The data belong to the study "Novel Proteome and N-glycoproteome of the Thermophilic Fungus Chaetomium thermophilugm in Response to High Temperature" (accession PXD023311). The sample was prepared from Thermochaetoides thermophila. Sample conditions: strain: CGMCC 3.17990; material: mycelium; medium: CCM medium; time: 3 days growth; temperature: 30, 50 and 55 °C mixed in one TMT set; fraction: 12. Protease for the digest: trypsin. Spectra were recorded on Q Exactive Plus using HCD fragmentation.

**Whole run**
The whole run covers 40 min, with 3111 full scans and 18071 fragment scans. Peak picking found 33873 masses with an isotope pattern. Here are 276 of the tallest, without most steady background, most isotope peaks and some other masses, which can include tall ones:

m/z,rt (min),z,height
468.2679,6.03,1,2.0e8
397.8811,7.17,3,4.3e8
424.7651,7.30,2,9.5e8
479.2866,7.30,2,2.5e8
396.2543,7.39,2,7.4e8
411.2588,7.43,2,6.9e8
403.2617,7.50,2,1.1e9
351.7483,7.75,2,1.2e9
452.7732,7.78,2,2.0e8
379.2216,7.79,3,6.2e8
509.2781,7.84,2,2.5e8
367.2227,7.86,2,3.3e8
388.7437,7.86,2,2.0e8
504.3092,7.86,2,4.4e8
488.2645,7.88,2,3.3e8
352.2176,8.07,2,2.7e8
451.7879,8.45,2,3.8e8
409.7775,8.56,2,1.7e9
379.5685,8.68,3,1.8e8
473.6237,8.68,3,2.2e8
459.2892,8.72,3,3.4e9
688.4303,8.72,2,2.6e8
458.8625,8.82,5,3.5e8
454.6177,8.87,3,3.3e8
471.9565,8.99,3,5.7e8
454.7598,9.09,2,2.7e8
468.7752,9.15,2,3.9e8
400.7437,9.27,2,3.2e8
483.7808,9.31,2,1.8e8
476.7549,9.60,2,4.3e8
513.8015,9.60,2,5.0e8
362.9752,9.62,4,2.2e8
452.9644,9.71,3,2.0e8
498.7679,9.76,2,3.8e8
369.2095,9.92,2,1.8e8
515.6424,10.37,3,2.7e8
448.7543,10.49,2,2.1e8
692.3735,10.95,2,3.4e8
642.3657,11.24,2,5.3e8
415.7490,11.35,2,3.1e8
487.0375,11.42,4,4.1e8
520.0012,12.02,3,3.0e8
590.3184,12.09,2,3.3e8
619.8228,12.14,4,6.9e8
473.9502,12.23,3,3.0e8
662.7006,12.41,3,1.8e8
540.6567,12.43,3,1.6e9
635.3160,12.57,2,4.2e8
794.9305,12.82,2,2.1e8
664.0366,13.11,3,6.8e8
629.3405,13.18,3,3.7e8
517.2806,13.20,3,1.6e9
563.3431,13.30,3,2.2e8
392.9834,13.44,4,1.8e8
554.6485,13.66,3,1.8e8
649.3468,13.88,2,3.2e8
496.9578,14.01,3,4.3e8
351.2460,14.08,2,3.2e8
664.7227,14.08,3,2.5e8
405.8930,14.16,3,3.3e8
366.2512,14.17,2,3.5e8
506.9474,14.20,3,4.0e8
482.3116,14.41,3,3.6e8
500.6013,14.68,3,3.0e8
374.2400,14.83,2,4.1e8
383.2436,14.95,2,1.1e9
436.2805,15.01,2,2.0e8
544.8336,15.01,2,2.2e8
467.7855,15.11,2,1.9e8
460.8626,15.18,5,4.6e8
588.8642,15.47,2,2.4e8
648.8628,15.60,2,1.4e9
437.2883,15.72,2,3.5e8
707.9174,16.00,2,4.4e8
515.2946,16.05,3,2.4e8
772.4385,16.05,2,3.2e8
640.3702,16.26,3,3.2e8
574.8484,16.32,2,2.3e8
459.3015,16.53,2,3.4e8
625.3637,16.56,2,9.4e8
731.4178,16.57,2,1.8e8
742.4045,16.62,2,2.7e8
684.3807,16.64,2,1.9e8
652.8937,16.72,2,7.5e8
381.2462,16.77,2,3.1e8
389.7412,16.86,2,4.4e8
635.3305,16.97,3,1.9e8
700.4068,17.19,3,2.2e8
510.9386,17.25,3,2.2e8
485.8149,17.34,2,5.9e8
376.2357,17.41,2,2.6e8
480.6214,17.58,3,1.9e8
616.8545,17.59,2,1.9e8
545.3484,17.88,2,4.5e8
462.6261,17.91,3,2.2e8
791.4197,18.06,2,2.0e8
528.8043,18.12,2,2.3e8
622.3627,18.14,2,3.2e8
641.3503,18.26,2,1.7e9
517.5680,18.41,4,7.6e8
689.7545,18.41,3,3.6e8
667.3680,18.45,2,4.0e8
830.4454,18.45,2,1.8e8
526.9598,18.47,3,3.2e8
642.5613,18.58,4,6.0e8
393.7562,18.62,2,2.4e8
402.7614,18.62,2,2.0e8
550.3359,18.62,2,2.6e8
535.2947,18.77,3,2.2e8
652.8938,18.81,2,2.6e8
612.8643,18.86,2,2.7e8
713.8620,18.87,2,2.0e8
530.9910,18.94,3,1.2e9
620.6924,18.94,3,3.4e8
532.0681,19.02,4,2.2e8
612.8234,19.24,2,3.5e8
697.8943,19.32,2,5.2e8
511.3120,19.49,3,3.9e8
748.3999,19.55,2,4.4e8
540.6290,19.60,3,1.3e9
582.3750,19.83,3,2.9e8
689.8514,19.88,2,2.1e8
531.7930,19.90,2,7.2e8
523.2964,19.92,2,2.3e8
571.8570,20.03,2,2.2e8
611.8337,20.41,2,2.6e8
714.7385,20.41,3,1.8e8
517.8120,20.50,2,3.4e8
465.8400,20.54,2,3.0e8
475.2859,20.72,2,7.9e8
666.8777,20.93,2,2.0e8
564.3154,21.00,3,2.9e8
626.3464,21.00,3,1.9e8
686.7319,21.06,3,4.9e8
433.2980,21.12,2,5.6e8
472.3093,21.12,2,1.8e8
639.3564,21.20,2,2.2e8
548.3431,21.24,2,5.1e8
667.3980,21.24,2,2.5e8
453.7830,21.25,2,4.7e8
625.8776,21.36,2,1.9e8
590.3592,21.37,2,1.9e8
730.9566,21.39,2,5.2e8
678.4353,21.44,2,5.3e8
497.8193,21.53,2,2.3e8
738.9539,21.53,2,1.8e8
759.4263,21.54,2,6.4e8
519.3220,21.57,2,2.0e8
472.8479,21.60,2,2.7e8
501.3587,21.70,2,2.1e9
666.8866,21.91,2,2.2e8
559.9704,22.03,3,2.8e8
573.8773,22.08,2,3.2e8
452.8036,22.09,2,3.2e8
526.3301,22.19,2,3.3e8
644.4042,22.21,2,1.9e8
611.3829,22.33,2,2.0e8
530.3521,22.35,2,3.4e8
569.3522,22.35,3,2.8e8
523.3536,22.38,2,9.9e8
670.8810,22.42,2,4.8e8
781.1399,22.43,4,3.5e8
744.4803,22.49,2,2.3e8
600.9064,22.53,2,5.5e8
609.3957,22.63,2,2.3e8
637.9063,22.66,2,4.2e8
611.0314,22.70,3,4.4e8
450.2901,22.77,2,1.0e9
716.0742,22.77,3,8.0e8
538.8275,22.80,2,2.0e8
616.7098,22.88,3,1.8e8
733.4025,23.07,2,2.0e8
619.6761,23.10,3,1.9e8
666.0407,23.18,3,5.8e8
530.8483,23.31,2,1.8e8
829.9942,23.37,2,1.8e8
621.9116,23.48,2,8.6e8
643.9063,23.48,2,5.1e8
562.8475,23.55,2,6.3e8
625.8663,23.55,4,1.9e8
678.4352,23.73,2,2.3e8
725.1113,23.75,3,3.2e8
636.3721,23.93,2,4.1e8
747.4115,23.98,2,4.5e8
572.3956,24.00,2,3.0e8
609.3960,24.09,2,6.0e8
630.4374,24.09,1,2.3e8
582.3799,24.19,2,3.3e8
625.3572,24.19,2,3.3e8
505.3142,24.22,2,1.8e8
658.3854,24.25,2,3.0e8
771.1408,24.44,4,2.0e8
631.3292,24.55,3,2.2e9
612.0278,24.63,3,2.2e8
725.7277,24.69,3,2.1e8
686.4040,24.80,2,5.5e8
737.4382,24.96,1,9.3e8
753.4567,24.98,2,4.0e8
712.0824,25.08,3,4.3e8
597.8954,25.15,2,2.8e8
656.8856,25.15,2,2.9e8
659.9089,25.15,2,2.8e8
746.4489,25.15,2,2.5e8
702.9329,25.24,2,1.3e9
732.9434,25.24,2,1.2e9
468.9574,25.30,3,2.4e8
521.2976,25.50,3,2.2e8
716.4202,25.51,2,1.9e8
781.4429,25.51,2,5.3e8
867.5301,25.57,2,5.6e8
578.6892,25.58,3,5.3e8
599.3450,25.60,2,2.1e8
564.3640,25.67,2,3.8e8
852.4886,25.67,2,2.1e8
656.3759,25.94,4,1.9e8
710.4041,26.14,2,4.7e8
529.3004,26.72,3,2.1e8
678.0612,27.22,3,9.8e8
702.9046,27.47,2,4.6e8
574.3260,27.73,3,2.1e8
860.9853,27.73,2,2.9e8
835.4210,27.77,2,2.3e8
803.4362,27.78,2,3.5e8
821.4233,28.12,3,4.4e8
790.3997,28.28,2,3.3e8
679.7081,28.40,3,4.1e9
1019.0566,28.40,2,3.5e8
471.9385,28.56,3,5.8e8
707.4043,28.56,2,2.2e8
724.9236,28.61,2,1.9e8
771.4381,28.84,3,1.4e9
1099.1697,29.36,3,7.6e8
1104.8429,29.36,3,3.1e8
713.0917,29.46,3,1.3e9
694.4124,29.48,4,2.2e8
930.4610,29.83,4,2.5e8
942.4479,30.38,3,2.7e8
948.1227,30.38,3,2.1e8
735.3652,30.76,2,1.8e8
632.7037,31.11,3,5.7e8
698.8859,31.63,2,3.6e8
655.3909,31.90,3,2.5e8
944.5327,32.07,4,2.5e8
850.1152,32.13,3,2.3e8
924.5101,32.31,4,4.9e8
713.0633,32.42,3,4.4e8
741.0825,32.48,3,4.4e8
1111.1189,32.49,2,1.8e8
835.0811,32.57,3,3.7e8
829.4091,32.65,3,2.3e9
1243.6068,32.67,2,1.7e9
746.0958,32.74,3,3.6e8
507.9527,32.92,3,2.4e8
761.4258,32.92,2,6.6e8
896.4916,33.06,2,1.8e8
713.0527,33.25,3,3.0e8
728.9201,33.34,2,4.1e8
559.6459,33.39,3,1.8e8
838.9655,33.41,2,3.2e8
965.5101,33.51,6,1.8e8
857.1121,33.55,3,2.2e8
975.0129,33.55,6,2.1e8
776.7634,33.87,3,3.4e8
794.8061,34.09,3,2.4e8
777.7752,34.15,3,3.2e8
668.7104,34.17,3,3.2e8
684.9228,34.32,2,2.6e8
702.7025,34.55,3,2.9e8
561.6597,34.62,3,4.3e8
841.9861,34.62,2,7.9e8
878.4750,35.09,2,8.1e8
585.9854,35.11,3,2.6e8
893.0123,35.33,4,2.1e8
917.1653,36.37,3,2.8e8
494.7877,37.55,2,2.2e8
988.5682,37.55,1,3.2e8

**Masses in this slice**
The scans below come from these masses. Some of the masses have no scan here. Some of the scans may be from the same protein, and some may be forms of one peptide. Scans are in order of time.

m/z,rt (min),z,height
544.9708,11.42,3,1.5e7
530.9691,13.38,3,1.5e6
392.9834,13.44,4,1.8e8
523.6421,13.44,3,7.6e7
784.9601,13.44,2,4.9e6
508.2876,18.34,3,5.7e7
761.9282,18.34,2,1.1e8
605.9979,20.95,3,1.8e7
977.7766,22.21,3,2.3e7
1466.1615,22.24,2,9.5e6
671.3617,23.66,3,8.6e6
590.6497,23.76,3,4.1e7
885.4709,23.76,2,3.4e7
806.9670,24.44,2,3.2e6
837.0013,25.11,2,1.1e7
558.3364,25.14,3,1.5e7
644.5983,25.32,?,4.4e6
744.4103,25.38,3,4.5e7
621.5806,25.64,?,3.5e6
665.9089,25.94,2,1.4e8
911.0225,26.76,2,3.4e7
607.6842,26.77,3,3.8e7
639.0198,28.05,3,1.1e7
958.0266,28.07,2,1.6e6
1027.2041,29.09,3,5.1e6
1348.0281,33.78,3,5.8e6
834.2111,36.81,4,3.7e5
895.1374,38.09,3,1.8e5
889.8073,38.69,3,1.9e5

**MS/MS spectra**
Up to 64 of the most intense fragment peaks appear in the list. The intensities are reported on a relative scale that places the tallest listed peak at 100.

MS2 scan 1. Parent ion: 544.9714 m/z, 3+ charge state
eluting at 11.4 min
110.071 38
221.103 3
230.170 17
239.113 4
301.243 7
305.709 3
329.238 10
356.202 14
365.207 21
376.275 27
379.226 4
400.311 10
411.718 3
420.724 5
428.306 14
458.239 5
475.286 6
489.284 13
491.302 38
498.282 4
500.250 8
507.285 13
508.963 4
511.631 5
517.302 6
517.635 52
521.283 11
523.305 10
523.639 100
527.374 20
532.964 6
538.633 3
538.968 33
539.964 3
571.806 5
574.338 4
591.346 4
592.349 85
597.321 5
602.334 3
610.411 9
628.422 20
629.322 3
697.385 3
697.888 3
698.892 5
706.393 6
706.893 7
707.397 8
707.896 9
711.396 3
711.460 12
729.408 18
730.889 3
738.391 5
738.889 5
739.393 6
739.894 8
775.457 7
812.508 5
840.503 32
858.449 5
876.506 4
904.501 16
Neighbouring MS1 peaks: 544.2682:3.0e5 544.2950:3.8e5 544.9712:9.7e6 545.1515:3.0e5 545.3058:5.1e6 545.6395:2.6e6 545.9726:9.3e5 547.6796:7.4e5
Assigned peaks:
ion	m/z
y1	376.275
y2	491.302
y3	592.349
y4	729.408
y4^2	365.207
y5	858.449
b1	329.238
b2	428.306
b3	527.374
b4	628.422
b5	775.457
b6	904.501
b7^2	521.283
b8^2	571.806
b9^2	629.322
y3-18	574.338
y4-18	711.396
y4-18^2	356.202
y5-18^2	420.724
b4-18	610.411
b5-64	711.460
b6-64	840.503
a1	301.243
a2	400.311
a6	876.506
prec-64^3	523.639
prec-18^3	538.968
internal HT-18	221.103
internal HT	239.113
imm(H)	110.071
cleaved tag	230.170
Suggested sequence: [TMT6plex]-VVVTM[Oxidation]EHTDK[TMT6plex]
Certainty: 99%

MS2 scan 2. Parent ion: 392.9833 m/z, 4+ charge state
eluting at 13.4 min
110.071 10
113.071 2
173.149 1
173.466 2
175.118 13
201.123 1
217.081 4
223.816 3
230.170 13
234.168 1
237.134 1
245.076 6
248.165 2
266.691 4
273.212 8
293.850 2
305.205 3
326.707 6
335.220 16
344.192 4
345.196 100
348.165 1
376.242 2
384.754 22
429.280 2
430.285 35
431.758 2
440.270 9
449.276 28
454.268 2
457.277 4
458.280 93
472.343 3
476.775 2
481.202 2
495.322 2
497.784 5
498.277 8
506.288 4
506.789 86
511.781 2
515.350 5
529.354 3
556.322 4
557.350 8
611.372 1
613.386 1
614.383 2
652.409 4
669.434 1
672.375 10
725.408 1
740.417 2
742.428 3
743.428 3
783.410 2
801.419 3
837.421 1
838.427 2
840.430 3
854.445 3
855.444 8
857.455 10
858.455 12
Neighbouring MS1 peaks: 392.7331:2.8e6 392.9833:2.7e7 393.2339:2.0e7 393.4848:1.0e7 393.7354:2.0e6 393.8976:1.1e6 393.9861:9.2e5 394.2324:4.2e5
Assigned peaks:
ion	m/z
y1	175.118
y2^2	266.691
y3	669.434
y3^2	335.220
y3^3	223.816
y4^2	384.754
y5^2	449.276
y6^2	506.789
y7^2	556.322
b1	345.196
b2	458.280
b3	557.350
b4	672.375
b5	801.419
y2-17	515.350
y3-17	652.409
y3-17^2	326.707
y4-17^2	376.242
y6-18^2	497.784
y6-17^2	498.277
b2-18	440.270
b5-18	783.410
a2	430.285
a3	529.354
internal DE-28	217.081
internal VH	237.134
internal DE	245.076
internal DEVH	481.202
internal HK[TMT6plex]	495.322
imm(H)	110.071
cleaved tag	230.170
Suggested sequence: [TMT6plex]-DLVDEVHK[TMT6plex]R
Certainty: 99%

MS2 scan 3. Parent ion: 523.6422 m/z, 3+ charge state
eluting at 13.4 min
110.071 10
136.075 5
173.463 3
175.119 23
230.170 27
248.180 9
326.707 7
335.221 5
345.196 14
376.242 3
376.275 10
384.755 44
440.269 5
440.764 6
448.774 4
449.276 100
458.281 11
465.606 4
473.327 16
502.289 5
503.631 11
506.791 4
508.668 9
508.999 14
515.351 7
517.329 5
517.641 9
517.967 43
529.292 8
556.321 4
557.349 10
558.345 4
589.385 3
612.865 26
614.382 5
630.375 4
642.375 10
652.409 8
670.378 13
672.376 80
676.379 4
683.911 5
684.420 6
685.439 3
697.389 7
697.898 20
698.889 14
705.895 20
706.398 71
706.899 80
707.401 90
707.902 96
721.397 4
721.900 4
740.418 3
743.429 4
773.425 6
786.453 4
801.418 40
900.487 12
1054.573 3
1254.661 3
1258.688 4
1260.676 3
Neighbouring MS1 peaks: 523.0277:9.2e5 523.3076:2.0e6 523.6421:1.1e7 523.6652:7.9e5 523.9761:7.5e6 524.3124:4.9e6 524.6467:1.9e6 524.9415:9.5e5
Same neutral mass as scan 2, at another charge and at about the same time. The peaks in common include scan 2's b4, b5, y1, y3^2, y4^2, y5^2, y6^2 and y7^2.
Assigned peaks:
ion	m/z
y1	175.119
y3^2	335.221
y4^2	384.755
y5^2	449.276
y6^2	506.791
y7^2	556.321
y8^2	612.865
b1	345.196
b2	458.281
b3	557.349
b4	672.376
b5	801.418
b6	900.487
b8^2	697.898
y2-17	515.351
y3-17	652.409
y3-17^2	326.707
y4-17^2	376.242
y5-17^2	440.764
b2-18	440.269
a5	773.425
prec-18^3	517.641
prec-17^3	517.967
imm(H)	110.071
cleaved tag	230.170
Suggested sequence: [TMT6plex]-DLVDEVHK[TMT6plex]R
Certainty: 99%

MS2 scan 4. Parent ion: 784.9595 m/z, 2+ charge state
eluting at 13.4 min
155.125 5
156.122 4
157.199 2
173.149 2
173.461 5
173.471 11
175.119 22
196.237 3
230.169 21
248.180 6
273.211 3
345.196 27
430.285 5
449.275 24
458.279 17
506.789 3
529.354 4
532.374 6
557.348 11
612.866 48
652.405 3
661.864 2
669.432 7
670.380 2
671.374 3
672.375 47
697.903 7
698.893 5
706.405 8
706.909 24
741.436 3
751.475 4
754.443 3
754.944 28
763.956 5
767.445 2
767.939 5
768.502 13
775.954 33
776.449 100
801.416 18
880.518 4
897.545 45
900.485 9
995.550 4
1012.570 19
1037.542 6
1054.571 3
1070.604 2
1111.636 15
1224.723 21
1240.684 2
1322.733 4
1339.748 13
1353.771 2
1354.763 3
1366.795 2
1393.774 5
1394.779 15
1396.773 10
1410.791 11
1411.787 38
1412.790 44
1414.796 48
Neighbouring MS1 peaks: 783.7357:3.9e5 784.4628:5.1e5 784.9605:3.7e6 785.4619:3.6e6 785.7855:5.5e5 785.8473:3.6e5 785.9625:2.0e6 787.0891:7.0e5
The same neutral mass as scan 3, at another charge and at about the same time. The peaks in common include scan 3's b4, b5, b6, b8^2, y1, y5^2, y6^2 and y8^2.
Assigned peaks:
ion	m/z
y1	175.119
y2	532.374
y3	669.432
y4	768.502
y5	897.545
y5^2	449.275
y6	1012.570
y6^2	506.789
y7	1111.636
y8	1224.723
y8^2	612.866
b1	345.196
b2	458.279
b3	557.348
b4	672.375
b5	801.416
b6	900.485
b7	1037.542
b8^2	697.903
y3-17	652.405
y4-17	751.475
y5-17	880.518
y6-17	995.550
a2	430.285
a3	529.354
prec-18^2	775.954
prec-17^2	776.449
cleaved tag	230.169
Suggested sequence: [TMT6plex]-DLVDEVHK[TMT6plex]R
Certainty: 99%

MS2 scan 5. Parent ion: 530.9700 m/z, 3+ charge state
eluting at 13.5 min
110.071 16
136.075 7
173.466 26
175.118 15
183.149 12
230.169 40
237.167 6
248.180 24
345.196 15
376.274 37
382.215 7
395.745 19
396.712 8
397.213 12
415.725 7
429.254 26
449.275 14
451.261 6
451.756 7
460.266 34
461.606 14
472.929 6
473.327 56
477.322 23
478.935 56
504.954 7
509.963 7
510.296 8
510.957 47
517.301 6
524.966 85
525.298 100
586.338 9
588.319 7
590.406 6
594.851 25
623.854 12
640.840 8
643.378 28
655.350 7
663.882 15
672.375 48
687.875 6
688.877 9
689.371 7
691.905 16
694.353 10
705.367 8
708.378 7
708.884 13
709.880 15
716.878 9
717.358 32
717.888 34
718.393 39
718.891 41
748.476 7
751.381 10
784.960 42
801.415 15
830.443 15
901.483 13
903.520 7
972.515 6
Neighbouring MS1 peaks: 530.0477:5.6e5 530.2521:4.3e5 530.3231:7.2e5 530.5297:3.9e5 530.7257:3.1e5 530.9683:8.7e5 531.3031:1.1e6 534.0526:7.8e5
Assigned peaks: none
Suggested sequence: unknown

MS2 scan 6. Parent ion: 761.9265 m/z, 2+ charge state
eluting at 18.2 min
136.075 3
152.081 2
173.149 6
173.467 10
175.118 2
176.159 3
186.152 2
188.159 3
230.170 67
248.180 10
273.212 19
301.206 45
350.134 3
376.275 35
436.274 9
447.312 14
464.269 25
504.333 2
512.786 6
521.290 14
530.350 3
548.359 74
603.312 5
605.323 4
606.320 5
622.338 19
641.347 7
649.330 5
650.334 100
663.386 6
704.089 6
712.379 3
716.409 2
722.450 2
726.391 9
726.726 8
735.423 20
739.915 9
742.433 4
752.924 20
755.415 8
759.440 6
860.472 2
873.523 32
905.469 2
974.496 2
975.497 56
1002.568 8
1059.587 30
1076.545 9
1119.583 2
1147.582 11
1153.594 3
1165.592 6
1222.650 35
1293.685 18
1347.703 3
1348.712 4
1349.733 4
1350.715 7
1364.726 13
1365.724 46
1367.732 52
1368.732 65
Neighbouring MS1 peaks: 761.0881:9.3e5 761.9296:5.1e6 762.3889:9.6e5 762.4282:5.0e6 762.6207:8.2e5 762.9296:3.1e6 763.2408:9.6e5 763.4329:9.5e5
Assigned peaks:
ion	m/z
y1	376.275
y2	447.312
y3	548.359
y4	663.386
y6	873.523
y7	1002.568
y8	1059.587
y9	1222.650
b1	301.206
b2	464.269
b3	521.290
b4	650.334
b6	860.472
b7	975.497
b8	1076.545
b9	1147.582
y3-18	530.350
y5-18	742.433
y9-17^2	603.312
a1	273.212
a2	436.274
a4	622.338
a9	1119.583
prec-18^2	752.924
internal YGE	350.134
imm(Y)	136.075
cleaved tag	230.170
Suggested sequence: [TMT6plex]-AYGELPDTAK[TMT6plex]
Certainty: 99%

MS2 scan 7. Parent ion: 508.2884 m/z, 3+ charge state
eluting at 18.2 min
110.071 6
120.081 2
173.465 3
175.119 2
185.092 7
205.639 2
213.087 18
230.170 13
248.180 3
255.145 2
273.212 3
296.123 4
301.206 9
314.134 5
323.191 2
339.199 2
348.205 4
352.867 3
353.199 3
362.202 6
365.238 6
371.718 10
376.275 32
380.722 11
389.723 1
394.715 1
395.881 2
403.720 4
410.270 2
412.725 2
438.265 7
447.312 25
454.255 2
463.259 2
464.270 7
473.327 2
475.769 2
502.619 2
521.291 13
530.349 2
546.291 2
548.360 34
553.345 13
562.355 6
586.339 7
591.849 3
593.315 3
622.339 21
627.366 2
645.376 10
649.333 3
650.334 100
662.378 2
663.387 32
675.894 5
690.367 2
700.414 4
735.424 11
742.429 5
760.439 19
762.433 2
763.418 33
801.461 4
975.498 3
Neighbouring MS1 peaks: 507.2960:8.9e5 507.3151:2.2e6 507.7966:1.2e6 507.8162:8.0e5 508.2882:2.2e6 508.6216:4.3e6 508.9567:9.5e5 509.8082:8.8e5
The same neutral mass as scan 6, in a different charge state and at about the same time. Shared peaks include scan 6's b2, b3, b4, b7, y1, y2, y3 and y4.
Assigned peaks:
ion	m/z
y1	376.275
y2	447.312
y3	548.360
y4	663.387
y5	760.439
y5^2	380.722
b1	301.206
b2	464.270
b3	521.291
b4	650.334
b5	763.418
b7	975.498
y3-18	530.349
y4-18	645.376
y4-18^2	323.191
y5-18	742.429
y5-18^2	371.718
a1	273.212
a4	622.339
a5	735.424
internal PD-28	185.092
internal PD	213.087
internal PDT-18	296.123
internal PDT	314.134
cleaved tag	230.170
Suggested sequence: [TMT6plex]-AYGELPDTAK[TMT6plex]
Certainty: 99%

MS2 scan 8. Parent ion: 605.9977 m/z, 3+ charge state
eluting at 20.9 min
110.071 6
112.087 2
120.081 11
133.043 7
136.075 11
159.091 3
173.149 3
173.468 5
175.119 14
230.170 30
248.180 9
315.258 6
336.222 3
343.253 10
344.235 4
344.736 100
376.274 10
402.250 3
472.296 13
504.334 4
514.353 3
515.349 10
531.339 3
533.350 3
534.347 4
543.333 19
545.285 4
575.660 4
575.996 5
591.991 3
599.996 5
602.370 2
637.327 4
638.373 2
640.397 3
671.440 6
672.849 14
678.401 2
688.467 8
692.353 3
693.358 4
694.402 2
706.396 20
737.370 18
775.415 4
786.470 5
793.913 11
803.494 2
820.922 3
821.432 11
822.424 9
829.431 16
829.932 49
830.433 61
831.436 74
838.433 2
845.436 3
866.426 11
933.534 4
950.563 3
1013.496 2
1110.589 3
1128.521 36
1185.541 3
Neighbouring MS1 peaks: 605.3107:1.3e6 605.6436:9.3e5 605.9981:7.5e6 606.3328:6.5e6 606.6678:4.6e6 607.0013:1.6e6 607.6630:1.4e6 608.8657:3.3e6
Assigned peaks:
ion	m/z
y1	175.119
y4	688.467
y4^2	344.736
y5	803.494
y5^2	402.250
y6	950.563
y7	1110.589
y8^2	637.327
y9^2	672.849
y10^2	737.370
b1	343.253
b2	472.296
b3	543.333
b4	706.396
b5	866.426
b6	1013.496
b7	1128.521
b8	1185.541
b10^2	821.432
y4-17	671.440
y4-17^2	336.222
y5-17	786.470
y6-17	933.534
a1	315.258
a4	678.401
a5	838.433
prec-18^3	599.996
internal GVK[TMT6plex]	514.353
imm(R-17)	112.087
imm(F)	120.081
imm(C(cam))	133.043
imm(Y)	136.075
cleaved tag	230.170
Suggested sequence: [TMT6plex]-LEAYC[Carbamidomethyl]FDGVK[TMT6plex]R
Certainty: 99%

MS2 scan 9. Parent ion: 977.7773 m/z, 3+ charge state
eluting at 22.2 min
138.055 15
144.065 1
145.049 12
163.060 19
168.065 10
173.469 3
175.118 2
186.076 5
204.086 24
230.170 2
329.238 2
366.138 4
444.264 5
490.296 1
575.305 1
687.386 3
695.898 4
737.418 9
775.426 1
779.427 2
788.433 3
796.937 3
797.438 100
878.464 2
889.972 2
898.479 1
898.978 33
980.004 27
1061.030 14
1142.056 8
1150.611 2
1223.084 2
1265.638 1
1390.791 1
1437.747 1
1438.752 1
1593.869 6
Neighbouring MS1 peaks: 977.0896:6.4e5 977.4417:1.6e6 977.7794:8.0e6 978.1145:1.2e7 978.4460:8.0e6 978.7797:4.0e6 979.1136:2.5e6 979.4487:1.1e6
Assigned peaks:
ion	m/z
y1	175.118
y4	490.296
b1	329.238
b2	444.264
b3	575.305
HexNAc fragment oxonium	138.055
HexNAc fragment oxonium	144.065
HexNAc-2H2O oxonium	168.065
HexNAc-H2O oxonium	186.076
HexNAc oxonium	204.086
HexHexNAc oxonium	366.138
Y0^2	695.898
Y1^2	797.438
Y2^2	898.978
Y3^2	980.004
Y4^2	1061.030
Y5^2	1142.056
Y0	1390.791
Y1	1593.869
cleaved tag	230.170
Suggested sequence: [TMT6plex]-VDMIN[Glycan:HexNAc2Hex7]VTTIR
Certainty: 90%

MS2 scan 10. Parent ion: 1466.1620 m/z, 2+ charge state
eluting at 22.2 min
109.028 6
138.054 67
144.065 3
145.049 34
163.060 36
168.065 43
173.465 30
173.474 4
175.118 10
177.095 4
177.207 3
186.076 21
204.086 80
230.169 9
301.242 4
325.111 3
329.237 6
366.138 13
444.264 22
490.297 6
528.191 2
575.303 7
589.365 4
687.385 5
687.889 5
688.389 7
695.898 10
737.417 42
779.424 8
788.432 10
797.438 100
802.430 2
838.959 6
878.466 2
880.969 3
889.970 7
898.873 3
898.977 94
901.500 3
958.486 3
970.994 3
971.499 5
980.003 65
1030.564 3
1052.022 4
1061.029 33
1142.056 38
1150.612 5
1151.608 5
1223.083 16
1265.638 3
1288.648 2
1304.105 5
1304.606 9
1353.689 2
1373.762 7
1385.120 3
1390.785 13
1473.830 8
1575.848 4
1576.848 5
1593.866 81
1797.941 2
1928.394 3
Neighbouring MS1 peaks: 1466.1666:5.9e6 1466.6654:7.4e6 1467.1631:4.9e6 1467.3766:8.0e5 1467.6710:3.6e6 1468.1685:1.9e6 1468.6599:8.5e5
Assigned peaks:
ion	m/z
y1	175.118
y4	490.297
y5	589.365
b1	329.237
b2	444.264
b3	575.303
b4	688.389
b5	802.430
b6	901.500
a1	301.242
HexNAc fragment oxonium	138.054
HexNAc fragment oxonium	144.065
HexNAc-2H2O oxonium	168.065
HexNAc-H2O oxonium	186.076
HexNAc oxonium	204.086
HexHexNAc oxonium	366.138
Hex2HexNAc oxonium	528.191
Y0^2	695.898
Y1^2	797.438
Y2^2	898.977
Y3^2	980.003
Y4^2	1061.029
Y5^2	1142.056
Y0	1390.785
Y1	1593.866
cleaved tag	230.169
Suggested sequence: [TMT6plex]-VDMIN[Glycan:HexNAc2Hex7]VTTIR
Certainty: 90%

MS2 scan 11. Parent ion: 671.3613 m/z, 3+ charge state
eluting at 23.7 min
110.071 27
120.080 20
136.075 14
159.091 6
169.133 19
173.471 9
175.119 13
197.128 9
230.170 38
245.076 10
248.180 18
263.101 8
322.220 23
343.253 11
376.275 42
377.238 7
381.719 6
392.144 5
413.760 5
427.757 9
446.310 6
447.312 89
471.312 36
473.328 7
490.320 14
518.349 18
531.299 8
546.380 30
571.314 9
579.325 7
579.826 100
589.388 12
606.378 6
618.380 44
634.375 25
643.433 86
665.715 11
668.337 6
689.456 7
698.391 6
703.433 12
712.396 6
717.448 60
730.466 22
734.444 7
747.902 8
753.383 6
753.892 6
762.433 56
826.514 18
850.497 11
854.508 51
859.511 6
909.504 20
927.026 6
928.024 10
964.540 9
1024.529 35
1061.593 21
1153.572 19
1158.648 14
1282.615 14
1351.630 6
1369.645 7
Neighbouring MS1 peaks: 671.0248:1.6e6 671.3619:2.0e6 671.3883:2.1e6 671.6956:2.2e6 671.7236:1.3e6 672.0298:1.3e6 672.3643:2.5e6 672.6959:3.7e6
Assigned peaks:
ion	m/z
y1	376.275
y2	447.312
y3	546.380
y4	643.433
y4^2	322.220
y5	730.466
y6	859.511
b1	343.253
b2	471.312
b3	634.375
b4	762.433
b5	909.504
b6	1024.529
b7	1153.572
b8	1282.615
b9	1369.645
b9-18	1351.630
a3	606.378
a4	734.444
internal PV-28	169.133
internal PV	197.128
internal DE	245.076
internal FD	263.101
internal FDE	392.144
imm(F)	120.080
imm(Y)	136.075
cleaved tag	230.170
Suggested sequence: [TMT6plex]-IQYQFDEESPVAK[TMT6plex]
Certainty: 99%
Probable co-eluting peptide: [TMT6plex]-FIQVHPPNFNAAAK[TMT6plex] (3+, m/z 671.39): b2 490.320, y3 518.349, y4 589.388, b3 618.380, y5 703.433, b4 717.448, y6 850.497, b5 854.508, y7 964.540, y8 1061.593, y9 1158.648

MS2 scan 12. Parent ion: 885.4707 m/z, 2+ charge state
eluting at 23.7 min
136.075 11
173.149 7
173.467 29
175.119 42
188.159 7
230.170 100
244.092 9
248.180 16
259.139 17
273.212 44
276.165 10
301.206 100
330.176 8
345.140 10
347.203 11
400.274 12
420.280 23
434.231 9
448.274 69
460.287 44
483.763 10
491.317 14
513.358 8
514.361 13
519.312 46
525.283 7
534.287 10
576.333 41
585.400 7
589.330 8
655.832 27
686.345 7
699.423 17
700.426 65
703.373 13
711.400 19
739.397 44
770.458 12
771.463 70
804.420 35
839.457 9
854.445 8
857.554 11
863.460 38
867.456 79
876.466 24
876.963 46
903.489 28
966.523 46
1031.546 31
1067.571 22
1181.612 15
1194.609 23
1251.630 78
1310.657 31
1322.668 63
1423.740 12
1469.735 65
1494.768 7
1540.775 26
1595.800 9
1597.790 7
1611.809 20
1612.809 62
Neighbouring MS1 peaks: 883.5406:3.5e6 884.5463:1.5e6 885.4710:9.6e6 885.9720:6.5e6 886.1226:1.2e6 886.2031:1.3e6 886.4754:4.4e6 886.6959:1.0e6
Assigned peaks:
ion	m/z
y1	175.119
y2	276.165
y3	347.203
y4	460.287
y5	589.330
y6	703.373
y7	804.420
y8	903.489
y9	1031.546
y10	1194.609
y11	1251.630
y12	1322.668
y13	1469.735
b1	301.206
b2	448.274
b3	519.312
b4	576.333
b5	739.397
b6	867.456
b7	966.523
b8	1067.571
b9	1181.612
b10	1310.657
b11	1423.740
b12	1494.768
y2-17	259.139
y3-17	330.176
y6-17	686.345
a1	273.212
a2	420.280
a3	491.317
a5	711.400
a6	839.457
prec-18^2	876.466
prec-17^2	876.963
internal NE	244.092
internal TNE	345.140
imm(Y)	136.075
cleaved tag	230.170
Suggested sequence: [TMT6plex]-AFAGYQVTNELATR
Certainty: 99%

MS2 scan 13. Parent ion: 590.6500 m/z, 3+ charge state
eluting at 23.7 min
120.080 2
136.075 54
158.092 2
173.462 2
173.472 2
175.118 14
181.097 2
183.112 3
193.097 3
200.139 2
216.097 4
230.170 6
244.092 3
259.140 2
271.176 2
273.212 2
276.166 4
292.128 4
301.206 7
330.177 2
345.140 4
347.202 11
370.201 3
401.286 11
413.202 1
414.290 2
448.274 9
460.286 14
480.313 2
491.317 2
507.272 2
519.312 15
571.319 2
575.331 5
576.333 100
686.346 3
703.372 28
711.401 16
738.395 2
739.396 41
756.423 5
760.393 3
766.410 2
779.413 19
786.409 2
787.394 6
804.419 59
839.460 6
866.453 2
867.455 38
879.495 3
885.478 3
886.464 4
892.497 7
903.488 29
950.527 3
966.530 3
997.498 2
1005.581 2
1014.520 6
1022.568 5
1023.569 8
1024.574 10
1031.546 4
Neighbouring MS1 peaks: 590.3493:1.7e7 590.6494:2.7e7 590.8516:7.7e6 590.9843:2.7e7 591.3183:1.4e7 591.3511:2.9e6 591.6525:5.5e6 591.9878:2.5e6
Same neutral mass as scan 12, at another charge and at about the same time. The peaks in common include scan 12's y1, y2, y3, y4, y6, y7, y8 and y9.
Assigned peaks:
ion	m/z
y1	175.118
y2	276.166
y3	347.202
y4	460.286
y6	703.372
y7	804.419
y8	903.488
y9	1031.546
b1	301.206
b2	448.274
b3	519.312
b4	576.333
b5	739.396
b6	867.455
b7	966.530
y1-17	158.092
y2-17	259.140
y3-17	330.177
y5-18	571.319
y6-17	686.346
y7-18	786.409
y7-17	787.394
y8-18	885.478
y8-17	886.464
y9-17	1014.520
y9-18^2	507.272
a1	273.212
a3	491.317
a5	711.401
a6	839.460
internal TN	216.097
internal NE	244.092
internal YQ	292.128
internal TNE	345.140
imm(F)	120.080
imm(Y)	136.075
cleaved tag	230.170
Suggested sequence: [TMT6plex]-AFAGYQVTNELATR
Certainty: 99%
Probable co-eluting peptide: [TMT6plex]-ALYSDIIR (2+, m/z 590.35): y3 401.286, b2 414.290, y6 766.410, b5 779.413, y7 879.495, b6 892.497, b7 1005.581

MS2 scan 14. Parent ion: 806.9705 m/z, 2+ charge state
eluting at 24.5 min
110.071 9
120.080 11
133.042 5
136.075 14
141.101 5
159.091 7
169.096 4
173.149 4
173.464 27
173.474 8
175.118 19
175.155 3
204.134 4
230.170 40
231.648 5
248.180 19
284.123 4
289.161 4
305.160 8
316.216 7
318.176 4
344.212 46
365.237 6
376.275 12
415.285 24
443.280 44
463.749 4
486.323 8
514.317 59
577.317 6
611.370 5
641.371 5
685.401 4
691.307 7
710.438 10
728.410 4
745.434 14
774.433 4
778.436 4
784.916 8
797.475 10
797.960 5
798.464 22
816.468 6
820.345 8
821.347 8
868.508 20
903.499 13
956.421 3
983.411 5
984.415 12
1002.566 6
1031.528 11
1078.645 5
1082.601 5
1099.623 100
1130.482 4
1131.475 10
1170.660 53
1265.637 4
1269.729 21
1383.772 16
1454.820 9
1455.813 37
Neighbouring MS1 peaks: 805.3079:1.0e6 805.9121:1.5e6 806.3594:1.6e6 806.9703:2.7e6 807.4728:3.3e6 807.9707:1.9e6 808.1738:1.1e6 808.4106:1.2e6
Assigned peaks:
ion	m/z
y1	175.118
y7	745.434
y8	816.468
y9	903.499
y10	1002.566
y11	1099.623
y12	1170.660
y13	1269.729
b1	344.212
b2	443.280
b3	514.317
b4	611.370
b5	710.438
b6	797.475
b7	868.508
b9	1078.645
y2-17	305.160
y7-17	728.410
y11-17	1082.601
y12-17^2	577.317
a1	316.216
a2	415.285
a3	486.323
prec-18^2	797.960
prec-17^2	798.464
internal AP-28	141.101
internal AP	169.096
imm(F)	120.080
cleaved tag	230.170
Suggested sequence: [TMT6plex]-NVAPVSAPIGGVFR
Certainty: 99%

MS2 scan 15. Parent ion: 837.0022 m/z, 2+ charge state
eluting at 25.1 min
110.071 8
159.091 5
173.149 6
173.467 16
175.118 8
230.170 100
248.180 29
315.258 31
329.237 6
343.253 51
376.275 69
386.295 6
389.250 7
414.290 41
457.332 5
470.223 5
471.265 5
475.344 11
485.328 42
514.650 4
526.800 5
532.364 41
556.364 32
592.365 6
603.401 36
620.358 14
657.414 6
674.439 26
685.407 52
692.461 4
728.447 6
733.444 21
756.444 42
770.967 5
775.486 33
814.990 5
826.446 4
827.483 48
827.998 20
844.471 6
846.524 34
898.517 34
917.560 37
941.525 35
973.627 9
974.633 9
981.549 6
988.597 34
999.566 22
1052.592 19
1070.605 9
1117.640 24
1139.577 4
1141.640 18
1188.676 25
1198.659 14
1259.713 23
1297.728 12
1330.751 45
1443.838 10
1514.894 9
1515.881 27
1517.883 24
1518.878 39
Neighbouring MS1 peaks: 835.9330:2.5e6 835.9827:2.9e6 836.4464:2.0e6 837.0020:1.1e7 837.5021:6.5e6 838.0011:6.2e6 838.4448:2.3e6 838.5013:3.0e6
Assigned peaks:
ion	m/z
y1	376.275
y2	475.344
y3	532.364
y4	603.401
y5	674.439
y6	775.486
y7	846.524
y8	917.560
y9	988.597
y10	1117.640
y11	1188.676
y12	1259.713
y13	1330.751
b1	343.253
b2	414.290
b3	485.328
b4	556.364
b5	685.407
b6	756.444
b7	827.483
b8	898.517
b9	999.566
b10	1070.605
b11	1141.640
b12	1198.659
b13	1297.728
y5-17	657.414
b9-18	981.549
b10-18	1052.592
a1	315.258
a2	386.295
a3	457.332
a6	728.447
prec-18^2	827.998
cleaved tag	230.170
Suggested sequence: [TMT6plex]-IAAAEAAATAAGVK[TMT6plex]
Certainty: 99%

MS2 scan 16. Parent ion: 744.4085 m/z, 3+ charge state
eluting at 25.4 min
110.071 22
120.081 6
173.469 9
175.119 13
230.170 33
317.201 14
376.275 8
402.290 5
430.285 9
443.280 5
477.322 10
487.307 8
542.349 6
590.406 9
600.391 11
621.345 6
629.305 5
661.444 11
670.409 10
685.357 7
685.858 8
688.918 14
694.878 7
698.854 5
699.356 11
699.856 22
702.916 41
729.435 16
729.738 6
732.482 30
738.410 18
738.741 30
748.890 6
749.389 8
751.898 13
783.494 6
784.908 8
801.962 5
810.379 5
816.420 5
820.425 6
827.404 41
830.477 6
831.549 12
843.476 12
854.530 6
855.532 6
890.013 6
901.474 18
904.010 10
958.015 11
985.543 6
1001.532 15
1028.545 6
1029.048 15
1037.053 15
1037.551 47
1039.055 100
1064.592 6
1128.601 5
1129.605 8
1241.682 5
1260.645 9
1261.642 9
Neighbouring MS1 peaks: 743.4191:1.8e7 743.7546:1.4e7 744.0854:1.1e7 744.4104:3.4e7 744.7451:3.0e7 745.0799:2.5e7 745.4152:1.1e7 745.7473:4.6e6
Assigned peaks:
ion	m/z
y1	175.119
y5	629.305
y7	827.404
y9	1241.682
y9^2	621.345
y10^2	694.878
y11^2	751.898
y12^2	816.420
y14^2	901.474
y15^2	958.015
b1	317.201
b2	430.285
b3	487.307
b4	600.391
b5	729.435
b6	843.476
b9^2	702.916
b11^2	801.962
b12^2	830.477
b13^2	904.010
b14^2	985.543
b15^2	1029.048
y7-17	810.379
a2	402.290
prec-18^3	738.410
prec-17^3	738.741
imm(F)	120.081
cleaved tag	230.170
Suggested sequence: [TMT6plex]-SIGLENFGK[TMT6plex]PTGFYSR
Certainty: 99%
Probable co-eluting peptide: [TMT6plex]-NVVQIAC[Carbamidomethyl]GGMHVAALTK[TMT6plex] (3+, m/z 743.09): y1 376.275, b2 443.280, y2 477.322, b3 542.349, y3 590.406, y4 661.444, b4 670.409, y5 732.482, b5 783.494, y6 831.549, b6 854.530, b9 1128.601

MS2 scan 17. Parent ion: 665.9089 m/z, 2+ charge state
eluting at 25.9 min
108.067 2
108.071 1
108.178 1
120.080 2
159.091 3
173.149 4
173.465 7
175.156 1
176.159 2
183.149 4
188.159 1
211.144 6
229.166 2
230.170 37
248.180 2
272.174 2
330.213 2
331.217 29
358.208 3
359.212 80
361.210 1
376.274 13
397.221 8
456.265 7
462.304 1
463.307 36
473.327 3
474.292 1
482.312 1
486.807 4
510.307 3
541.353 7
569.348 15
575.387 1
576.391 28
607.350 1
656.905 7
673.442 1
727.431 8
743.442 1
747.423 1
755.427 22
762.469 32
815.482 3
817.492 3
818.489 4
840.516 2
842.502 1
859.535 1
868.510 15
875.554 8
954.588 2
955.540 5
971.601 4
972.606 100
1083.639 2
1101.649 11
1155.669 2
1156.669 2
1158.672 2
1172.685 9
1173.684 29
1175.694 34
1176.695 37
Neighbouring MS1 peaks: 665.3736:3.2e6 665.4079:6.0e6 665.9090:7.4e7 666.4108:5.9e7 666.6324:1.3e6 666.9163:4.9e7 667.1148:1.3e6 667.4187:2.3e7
Assigned peaks:
ion	m/z
y1	376.274
y2	463.307
y3	576.391
y4	762.469
y5	875.554
y6	972.606
y6^2	486.807
b1	359.212
b2	456.265
b3	569.348
b4	755.427
b5	868.510
b6	955.540
y6-18	954.588
a1	331.217
a3	541.353
a4	727.431
a5	840.516
prec-18^2	656.905
internal PL-28	183.149
internal PL	211.144
internal PLW	397.221
internal PLWI	510.307
imm(W)	159.091
cleaved tag	230.170
Suggested sequence: [TMT6plex]-EPLWISK[TMT6plex]
Certainty: 99%

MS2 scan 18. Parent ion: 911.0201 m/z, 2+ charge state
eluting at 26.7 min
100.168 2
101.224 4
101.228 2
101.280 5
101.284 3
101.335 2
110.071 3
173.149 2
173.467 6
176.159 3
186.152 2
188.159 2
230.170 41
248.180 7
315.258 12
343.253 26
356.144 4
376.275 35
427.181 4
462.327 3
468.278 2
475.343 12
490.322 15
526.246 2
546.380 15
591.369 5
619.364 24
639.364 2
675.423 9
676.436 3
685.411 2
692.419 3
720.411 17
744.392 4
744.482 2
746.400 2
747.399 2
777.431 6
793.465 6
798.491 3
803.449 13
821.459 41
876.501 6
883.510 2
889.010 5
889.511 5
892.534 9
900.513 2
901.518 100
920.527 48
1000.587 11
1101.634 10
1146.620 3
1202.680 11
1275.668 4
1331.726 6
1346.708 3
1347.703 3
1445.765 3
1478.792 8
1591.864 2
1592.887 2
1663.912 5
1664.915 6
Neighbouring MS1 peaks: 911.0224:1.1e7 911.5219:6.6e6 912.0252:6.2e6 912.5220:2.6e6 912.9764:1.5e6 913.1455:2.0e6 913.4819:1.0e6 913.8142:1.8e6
Assigned peaks:
ion	m/z
y1	376.275
y2	475.343
y3	546.380
y4	675.423
y6	901.518
y7	1000.587
y8	1101.634
y9	1202.680
y10	1331.726
y11	1478.792
b1	343.253
b2	490.322
b3	619.364
b4	720.411
b5	821.459
b6	920.527
b8	1146.620
b9	1275.668
b10	1346.708
b11	1445.765
y6-18	883.510
b5-18	803.449
a1	315.258
a2	462.327
a3	591.369
a4	692.419
a5	793.465
a6	892.534
internal PEE	356.144
internal PEEA	427.181
internal PEEAV	526.246
cleaved tag	230.170
b10 isotope	1347.703
Suggested sequence: [TMT6plex]-LFETTVPEEAVK[TMT6plex]
Certainty: 99%

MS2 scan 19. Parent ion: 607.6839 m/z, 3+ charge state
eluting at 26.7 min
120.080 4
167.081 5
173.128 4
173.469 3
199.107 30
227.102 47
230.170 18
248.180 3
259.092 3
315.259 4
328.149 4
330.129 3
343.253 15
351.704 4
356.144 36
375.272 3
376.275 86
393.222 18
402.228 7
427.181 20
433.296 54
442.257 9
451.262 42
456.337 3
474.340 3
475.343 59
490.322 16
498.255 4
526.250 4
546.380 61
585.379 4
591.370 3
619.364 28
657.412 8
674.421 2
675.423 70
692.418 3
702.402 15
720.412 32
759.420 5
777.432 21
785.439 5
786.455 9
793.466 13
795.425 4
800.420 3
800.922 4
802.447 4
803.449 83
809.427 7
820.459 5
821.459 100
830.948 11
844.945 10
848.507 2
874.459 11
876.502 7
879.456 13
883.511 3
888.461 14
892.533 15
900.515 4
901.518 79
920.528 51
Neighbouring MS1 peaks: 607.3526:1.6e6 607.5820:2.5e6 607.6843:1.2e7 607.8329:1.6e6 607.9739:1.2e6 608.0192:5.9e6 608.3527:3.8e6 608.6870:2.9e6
Same neutral mass as scan 18, in a different charge state and at about the same time. The peaks in common include scan 18's b4, b5, b6, y1, y2, y3, y4 and y6.
Assigned peaks:
ion	m/z
y1	376.275
y2	475.343
y3	546.380
y4	675.423
y6	901.518
y6^2	451.262
b1	343.253
b2	490.322
b3	619.364
b4	720.412
b5	821.459
b6	920.528
y4-18	657.412
y5-18	786.455
y6-18	883.511
y6-18^2	442.257
b4-18	702.402
b5-18	803.449
a1	315.259
a3	591.370
a4	692.418
a5	793.466
a6	892.533
internal PE-28	199.107
internal PE	227.102
internal EE	259.092
internal EEA	330.129
internal PEE	356.144
internal PEEA	427.181
internal PEEAV	526.250
imm(F)	120.080
cleaved tag	230.170
Suggested sequence: [TMT6plex]-LFETTVPEEAVK[TMT6plex]
Certainty: 99%

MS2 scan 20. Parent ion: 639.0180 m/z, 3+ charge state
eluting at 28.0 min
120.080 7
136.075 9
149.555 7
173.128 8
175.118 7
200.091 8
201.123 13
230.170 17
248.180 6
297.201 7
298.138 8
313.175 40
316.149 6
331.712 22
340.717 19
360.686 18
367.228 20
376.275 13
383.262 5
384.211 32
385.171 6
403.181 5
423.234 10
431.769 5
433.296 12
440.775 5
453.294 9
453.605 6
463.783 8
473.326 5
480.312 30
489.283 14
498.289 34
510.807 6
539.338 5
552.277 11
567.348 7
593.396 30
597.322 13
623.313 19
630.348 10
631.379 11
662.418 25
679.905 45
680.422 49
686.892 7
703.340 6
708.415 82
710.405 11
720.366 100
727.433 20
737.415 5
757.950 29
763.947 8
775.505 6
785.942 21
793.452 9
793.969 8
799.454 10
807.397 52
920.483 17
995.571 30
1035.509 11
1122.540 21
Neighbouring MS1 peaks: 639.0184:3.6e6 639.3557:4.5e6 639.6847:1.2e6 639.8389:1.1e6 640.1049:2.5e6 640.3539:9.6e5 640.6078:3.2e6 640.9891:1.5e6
Assigned peaks:
ion	m/z
y1	175.118
y3	423.234
y4	552.277
y5	623.313
y6	720.366
y6^2	360.686
y7	807.397
y8	920.483
y9	1035.509
y10	1122.540
b1	367.228
b2	480.312
b3	593.396
b3^2	297.201
b4	680.422
b4^2	340.717
b6^2	440.775
b7	995.571
b7^2	498.289
y6-17	703.340
b4-18	662.418
b4-18^2	331.712
b5-18	775.505
b6-18^2	431.769
b7-18^2	489.283
internal LS-28	173.128
internal LS	201.123
internal PAE	298.138
internal ISD	316.149
internal SPAE	385.171
internal SISD	403.181
imm(F)	120.080
cleaved tag	230.170
Suggested sequence: [TMT6plex]-HLLSISDLSPAEFTR
Certainty: 99%

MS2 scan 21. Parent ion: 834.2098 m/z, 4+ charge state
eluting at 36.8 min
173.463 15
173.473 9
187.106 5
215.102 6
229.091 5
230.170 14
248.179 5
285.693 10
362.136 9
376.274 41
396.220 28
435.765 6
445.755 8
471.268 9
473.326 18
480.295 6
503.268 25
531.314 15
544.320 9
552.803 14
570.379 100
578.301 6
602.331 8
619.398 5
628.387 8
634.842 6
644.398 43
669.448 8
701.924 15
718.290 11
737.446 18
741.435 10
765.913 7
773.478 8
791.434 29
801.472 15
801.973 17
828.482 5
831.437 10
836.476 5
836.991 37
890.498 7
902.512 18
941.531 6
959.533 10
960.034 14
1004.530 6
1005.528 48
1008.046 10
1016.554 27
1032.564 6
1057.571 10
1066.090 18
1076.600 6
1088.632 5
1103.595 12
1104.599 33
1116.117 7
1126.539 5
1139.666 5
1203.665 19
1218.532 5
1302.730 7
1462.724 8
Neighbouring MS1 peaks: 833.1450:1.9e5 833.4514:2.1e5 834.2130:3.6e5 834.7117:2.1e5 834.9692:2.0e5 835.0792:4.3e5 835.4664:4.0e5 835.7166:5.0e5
Assigned peaks:
ion	m/z
y1	376.274
y2	473.326
y3	570.379
y3^2	285.693
y4	669.448
y7^2	628.387
y8^2	701.924
y9^2	737.446
y10^2	801.472
y11^2	836.991
y12^2	902.512
y13^2	959.533
y14^2	1016.554
y15^2	1066.090
b3	531.314
b4	644.398
b5	791.434
b6	890.498
b7	1005.528
b8	1104.599
b9	1203.665
b10	1302.730
y11-17^2	828.482
y14-17^2	1008.046
y15-17^2	1057.571
b7-64	941.531
b9-64	1139.666
a8	1076.600
internal VD-28	187.106
internal VD	215.102
internal NN	229.091
internal M[Oxidation]VD	362.136
cleaved tag	230.170
y10^2 isotope	801.973
y13^2 isotope	960.034
Suggested sequence: [TMT6plex]-GMLLM[Oxidation]VDVVVNNMAQAFDNK[TMT6plex]VPPK[TMT6plex]
Certainty: 99%

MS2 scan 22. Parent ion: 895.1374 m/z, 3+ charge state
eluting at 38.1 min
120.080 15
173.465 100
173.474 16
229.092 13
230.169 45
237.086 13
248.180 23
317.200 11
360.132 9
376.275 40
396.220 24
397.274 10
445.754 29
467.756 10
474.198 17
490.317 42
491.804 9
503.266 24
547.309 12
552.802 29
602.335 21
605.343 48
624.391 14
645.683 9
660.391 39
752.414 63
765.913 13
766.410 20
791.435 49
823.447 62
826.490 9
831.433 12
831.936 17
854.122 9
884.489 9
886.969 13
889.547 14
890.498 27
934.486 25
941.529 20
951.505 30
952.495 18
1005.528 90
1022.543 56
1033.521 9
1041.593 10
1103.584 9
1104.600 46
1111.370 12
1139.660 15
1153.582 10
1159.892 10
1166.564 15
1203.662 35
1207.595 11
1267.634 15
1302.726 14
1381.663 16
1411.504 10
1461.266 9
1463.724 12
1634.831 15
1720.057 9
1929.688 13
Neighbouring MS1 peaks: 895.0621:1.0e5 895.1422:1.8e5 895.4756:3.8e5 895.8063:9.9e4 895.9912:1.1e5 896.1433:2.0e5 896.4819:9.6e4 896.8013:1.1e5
Compared with scan 21, the neutral mass is about 650.42 Da lighter. Recurring here: that scan's b5, b6, b7, b8, b9, b10 and y1.
Assigned peaks:
ion	m/z
y1	376.275
y2	490.317
y3	605.343
y4	752.414
y5	823.447
y6	951.505
y7	1022.543
y8	1153.582
y9	1267.634
y10	1381.663
b3	547.309
b4	660.391
b5	791.435
b6	890.498
b7	1005.528
b8	1104.600
b9	1203.662
b10	1302.726
y6-17	934.486
y7-17^2	503.266
y13-17^2	831.433
b7-64	941.529
b9-64	1139.660
internal NN	229.092
internal NNM	360.132
imm(F)	120.080
cleaved tag	230.169
y13-17^2 isotope	831.936
Suggested sequence: [TMT6plex]-GM[Oxidation]LLMVDVVVNNMAQAFDNK[TMT6plex]
Certainty: 99%

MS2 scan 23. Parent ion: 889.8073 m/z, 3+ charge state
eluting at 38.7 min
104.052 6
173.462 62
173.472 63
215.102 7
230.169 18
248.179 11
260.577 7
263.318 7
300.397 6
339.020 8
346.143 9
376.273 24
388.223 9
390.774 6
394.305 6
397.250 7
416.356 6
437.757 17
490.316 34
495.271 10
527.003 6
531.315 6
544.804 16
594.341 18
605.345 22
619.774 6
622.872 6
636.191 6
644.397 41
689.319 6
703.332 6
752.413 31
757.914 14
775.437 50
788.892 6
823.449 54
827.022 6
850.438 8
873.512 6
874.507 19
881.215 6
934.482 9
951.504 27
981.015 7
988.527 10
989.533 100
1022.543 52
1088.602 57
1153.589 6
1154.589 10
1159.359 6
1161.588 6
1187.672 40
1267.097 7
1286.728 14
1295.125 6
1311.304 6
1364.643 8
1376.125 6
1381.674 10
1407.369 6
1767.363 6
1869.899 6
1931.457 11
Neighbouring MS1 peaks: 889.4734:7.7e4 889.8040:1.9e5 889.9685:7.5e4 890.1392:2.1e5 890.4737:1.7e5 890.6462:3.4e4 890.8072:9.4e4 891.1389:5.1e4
Against scan 22, the neutral mass is about 15.99 Da lighter. The peaks in common include scan 22's y2, y3, y4, y5, y6, y7, y8 and y10. Moved by the same mass: scan 22's b3 to 531.315, b4 to 644.397, b5 to 775.437, b6 to 874.507, b7 to 989.533.
Assigned peaks:
ion	m/z
y1	376.273
y2	490.316
y3	605.345
y4	752.413
y5	823.449
y6	951.504
y7	1022.543
y8	1153.589
y10	1381.674
b3	531.315
b4	644.397
b5	775.437
b6	874.507
b7	989.533
b8	1088.602
b9	1187.672
b10	1286.728
y6-17	934.482
y10-17	1364.643
internal VD	215.102
internal MVD	346.143
imm(M)	104.052
cleaved tag	230.169
Suggested sequence: [TMT6plex]-GMLLMVDVVVNNMAQAFDNK[TMT6plex]
Certainty: 99%

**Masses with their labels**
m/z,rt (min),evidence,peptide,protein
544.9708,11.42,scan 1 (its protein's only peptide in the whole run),[TMT6plex]-VVVTM[Oxidation]EHTDK[TMT6plex],Succinyl-CoA:3-ketoacid-coenzyme A transferase (G0S2K1) (rests on one peptide)
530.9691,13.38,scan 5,no label,-
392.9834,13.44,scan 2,[TMT6plex]-DLVDEVHK[TMT6plex]R,alpha-amylase (G0S3D9)
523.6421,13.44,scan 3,[TMT6plex]-DLVDEVHK[TMT6plex]R,alpha-amylase (G0S3D9)
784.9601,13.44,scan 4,[TMT6plex]-DLVDEVHK[TMT6plex]R,alpha-amylase (G0S3D9)
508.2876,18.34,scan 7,[TMT6plex]-AYGELPDTAK[TMT6plex],Eukaryotic translation initiation factor 1A (G0S174)
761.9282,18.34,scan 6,[TMT6plex]-AYGELPDTAK[TMT6plex],Eukaryotic translation initiation factor 1A (G0S174)
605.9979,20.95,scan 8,[TMT6plex]-LEAYC[Carbamidomethyl]FDGVK[TMT6plex]R,Eukaryotic translation initiation factor 1A (G0S174)
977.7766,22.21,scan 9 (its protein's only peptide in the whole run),[TMT6plex]-VDMIN[Glycan:HexNAc2Hex7]VTTIR,Putative cell wall protein (G0SEF6) (rests on one peptide)
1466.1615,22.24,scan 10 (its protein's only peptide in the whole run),[TMT6plex]-VDMIN[Glycan:HexNAc2Hex7]VTTIR,Putative cell wall protein (G0SEF6) (rests on one peptide)
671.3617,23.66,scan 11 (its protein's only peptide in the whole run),[TMT6plex]-IQYQFDEESPVAK[TMT6plex],"alpha-1,2-Mannosidase (G0S2A6) (rests on one peptide)"
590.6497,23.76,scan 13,[TMT6plex]-AFAGYQVTNELATR,"Ornithine carbamoyltransferase, mitochondrial (G0S045)"
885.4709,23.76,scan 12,[TMT6plex]-AFAGYQVTNELATR,"Ornithine carbamoyltransferase, mitochondrial (G0S045)"
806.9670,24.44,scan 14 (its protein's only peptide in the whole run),[TMT6plex]-NVAPVSAPIGGVFR,Alkaline phosphatase (G0S6W0) (rests on one peptide)
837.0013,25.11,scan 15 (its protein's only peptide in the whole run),[TMT6plex]-IAAAEAAATAAGVK[TMT6plex],Uncharacterized protein (G0S2G8) (rests on one peptide)
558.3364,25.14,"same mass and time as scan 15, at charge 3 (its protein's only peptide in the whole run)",[TMT6plex]-IAAAEAAATAAGVK[TMT6plex],Uncharacterized protein (G0S2G8) (rests on one peptide)
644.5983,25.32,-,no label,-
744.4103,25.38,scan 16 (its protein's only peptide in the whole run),[TMT6plex]-SIGLENFGK[TMT6plex]PTGFYSR,Aminoglycoside phosphotransferase domain-containing protein (G0RZI3) (rests on one peptide)
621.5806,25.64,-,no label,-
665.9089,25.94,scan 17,[TMT6plex]-EPLWISK[TMT6plex],alpha-amylase (G0S3D9)
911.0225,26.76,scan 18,[TMT6plex]-LFETTVPEEAVK[TMT6plex],"Ornithine carbamoyltransferase, mitochondrial (G0S045)"
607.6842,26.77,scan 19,[TMT6plex]-LFETTVPEEAVK[TMT6plex],"Ornithine carbamoyltransferase, mitochondrial (G0S045)"
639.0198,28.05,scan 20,[TMT6plex]-HLLSISDLSPAEFTR,"Ornithine carbamoyltransferase, mitochondrial (G0S045)"
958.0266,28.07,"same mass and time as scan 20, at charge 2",[TMT6plex]-HLLSISDLSPAEFTR,"Ornithine carbamoyltransferase, mitochondrial (G0S045)"
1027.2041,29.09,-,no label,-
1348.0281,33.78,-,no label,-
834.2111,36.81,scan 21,[TMT6plex]-GMLLM[Oxidation]VDVVVNNMAQAFDNK[TMT6plex]VPPK[TMT6plex],alpha-amylase (G0S3D9)
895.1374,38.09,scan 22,[TMT6plex]-GM[Oxidation]LLMVDVVVNNMAQAFDNK[TMT6plex],alpha-amylase (G0S3D9)
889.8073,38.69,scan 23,[TMT6plex]-GMLLMVDVVVNNMAQAFDNK[TMT6plex],alpha-amylase (G0S3D9)

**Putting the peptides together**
- Scans 2, 3, 4, 17, 21, 22 and 23: 4 peptides of alpha-amylase (CTHT_0020660, G0S3D9, Chaetomium thermophilum). These scans cover residues 122-154 and 368-374 of its 533 residues.
- Scans 6, 7 and 8: 2 peptides of Eukaryotic translation initiation factor 1A (CTHT_0012590, G0S174, Chaetomium thermophilum). These scans cover residues 47-57 and 105-114 of its 159 residues.
- Scans 12, 13, 18, 19 and 20: 3 peptides of Ornithine carbamoyltransferase, mitochondrial (CTHT_0008700, G0S045, Chaetomium thermophilum). These scans cover residues 31-45, 254-265 and 290-303 of its 361 residues.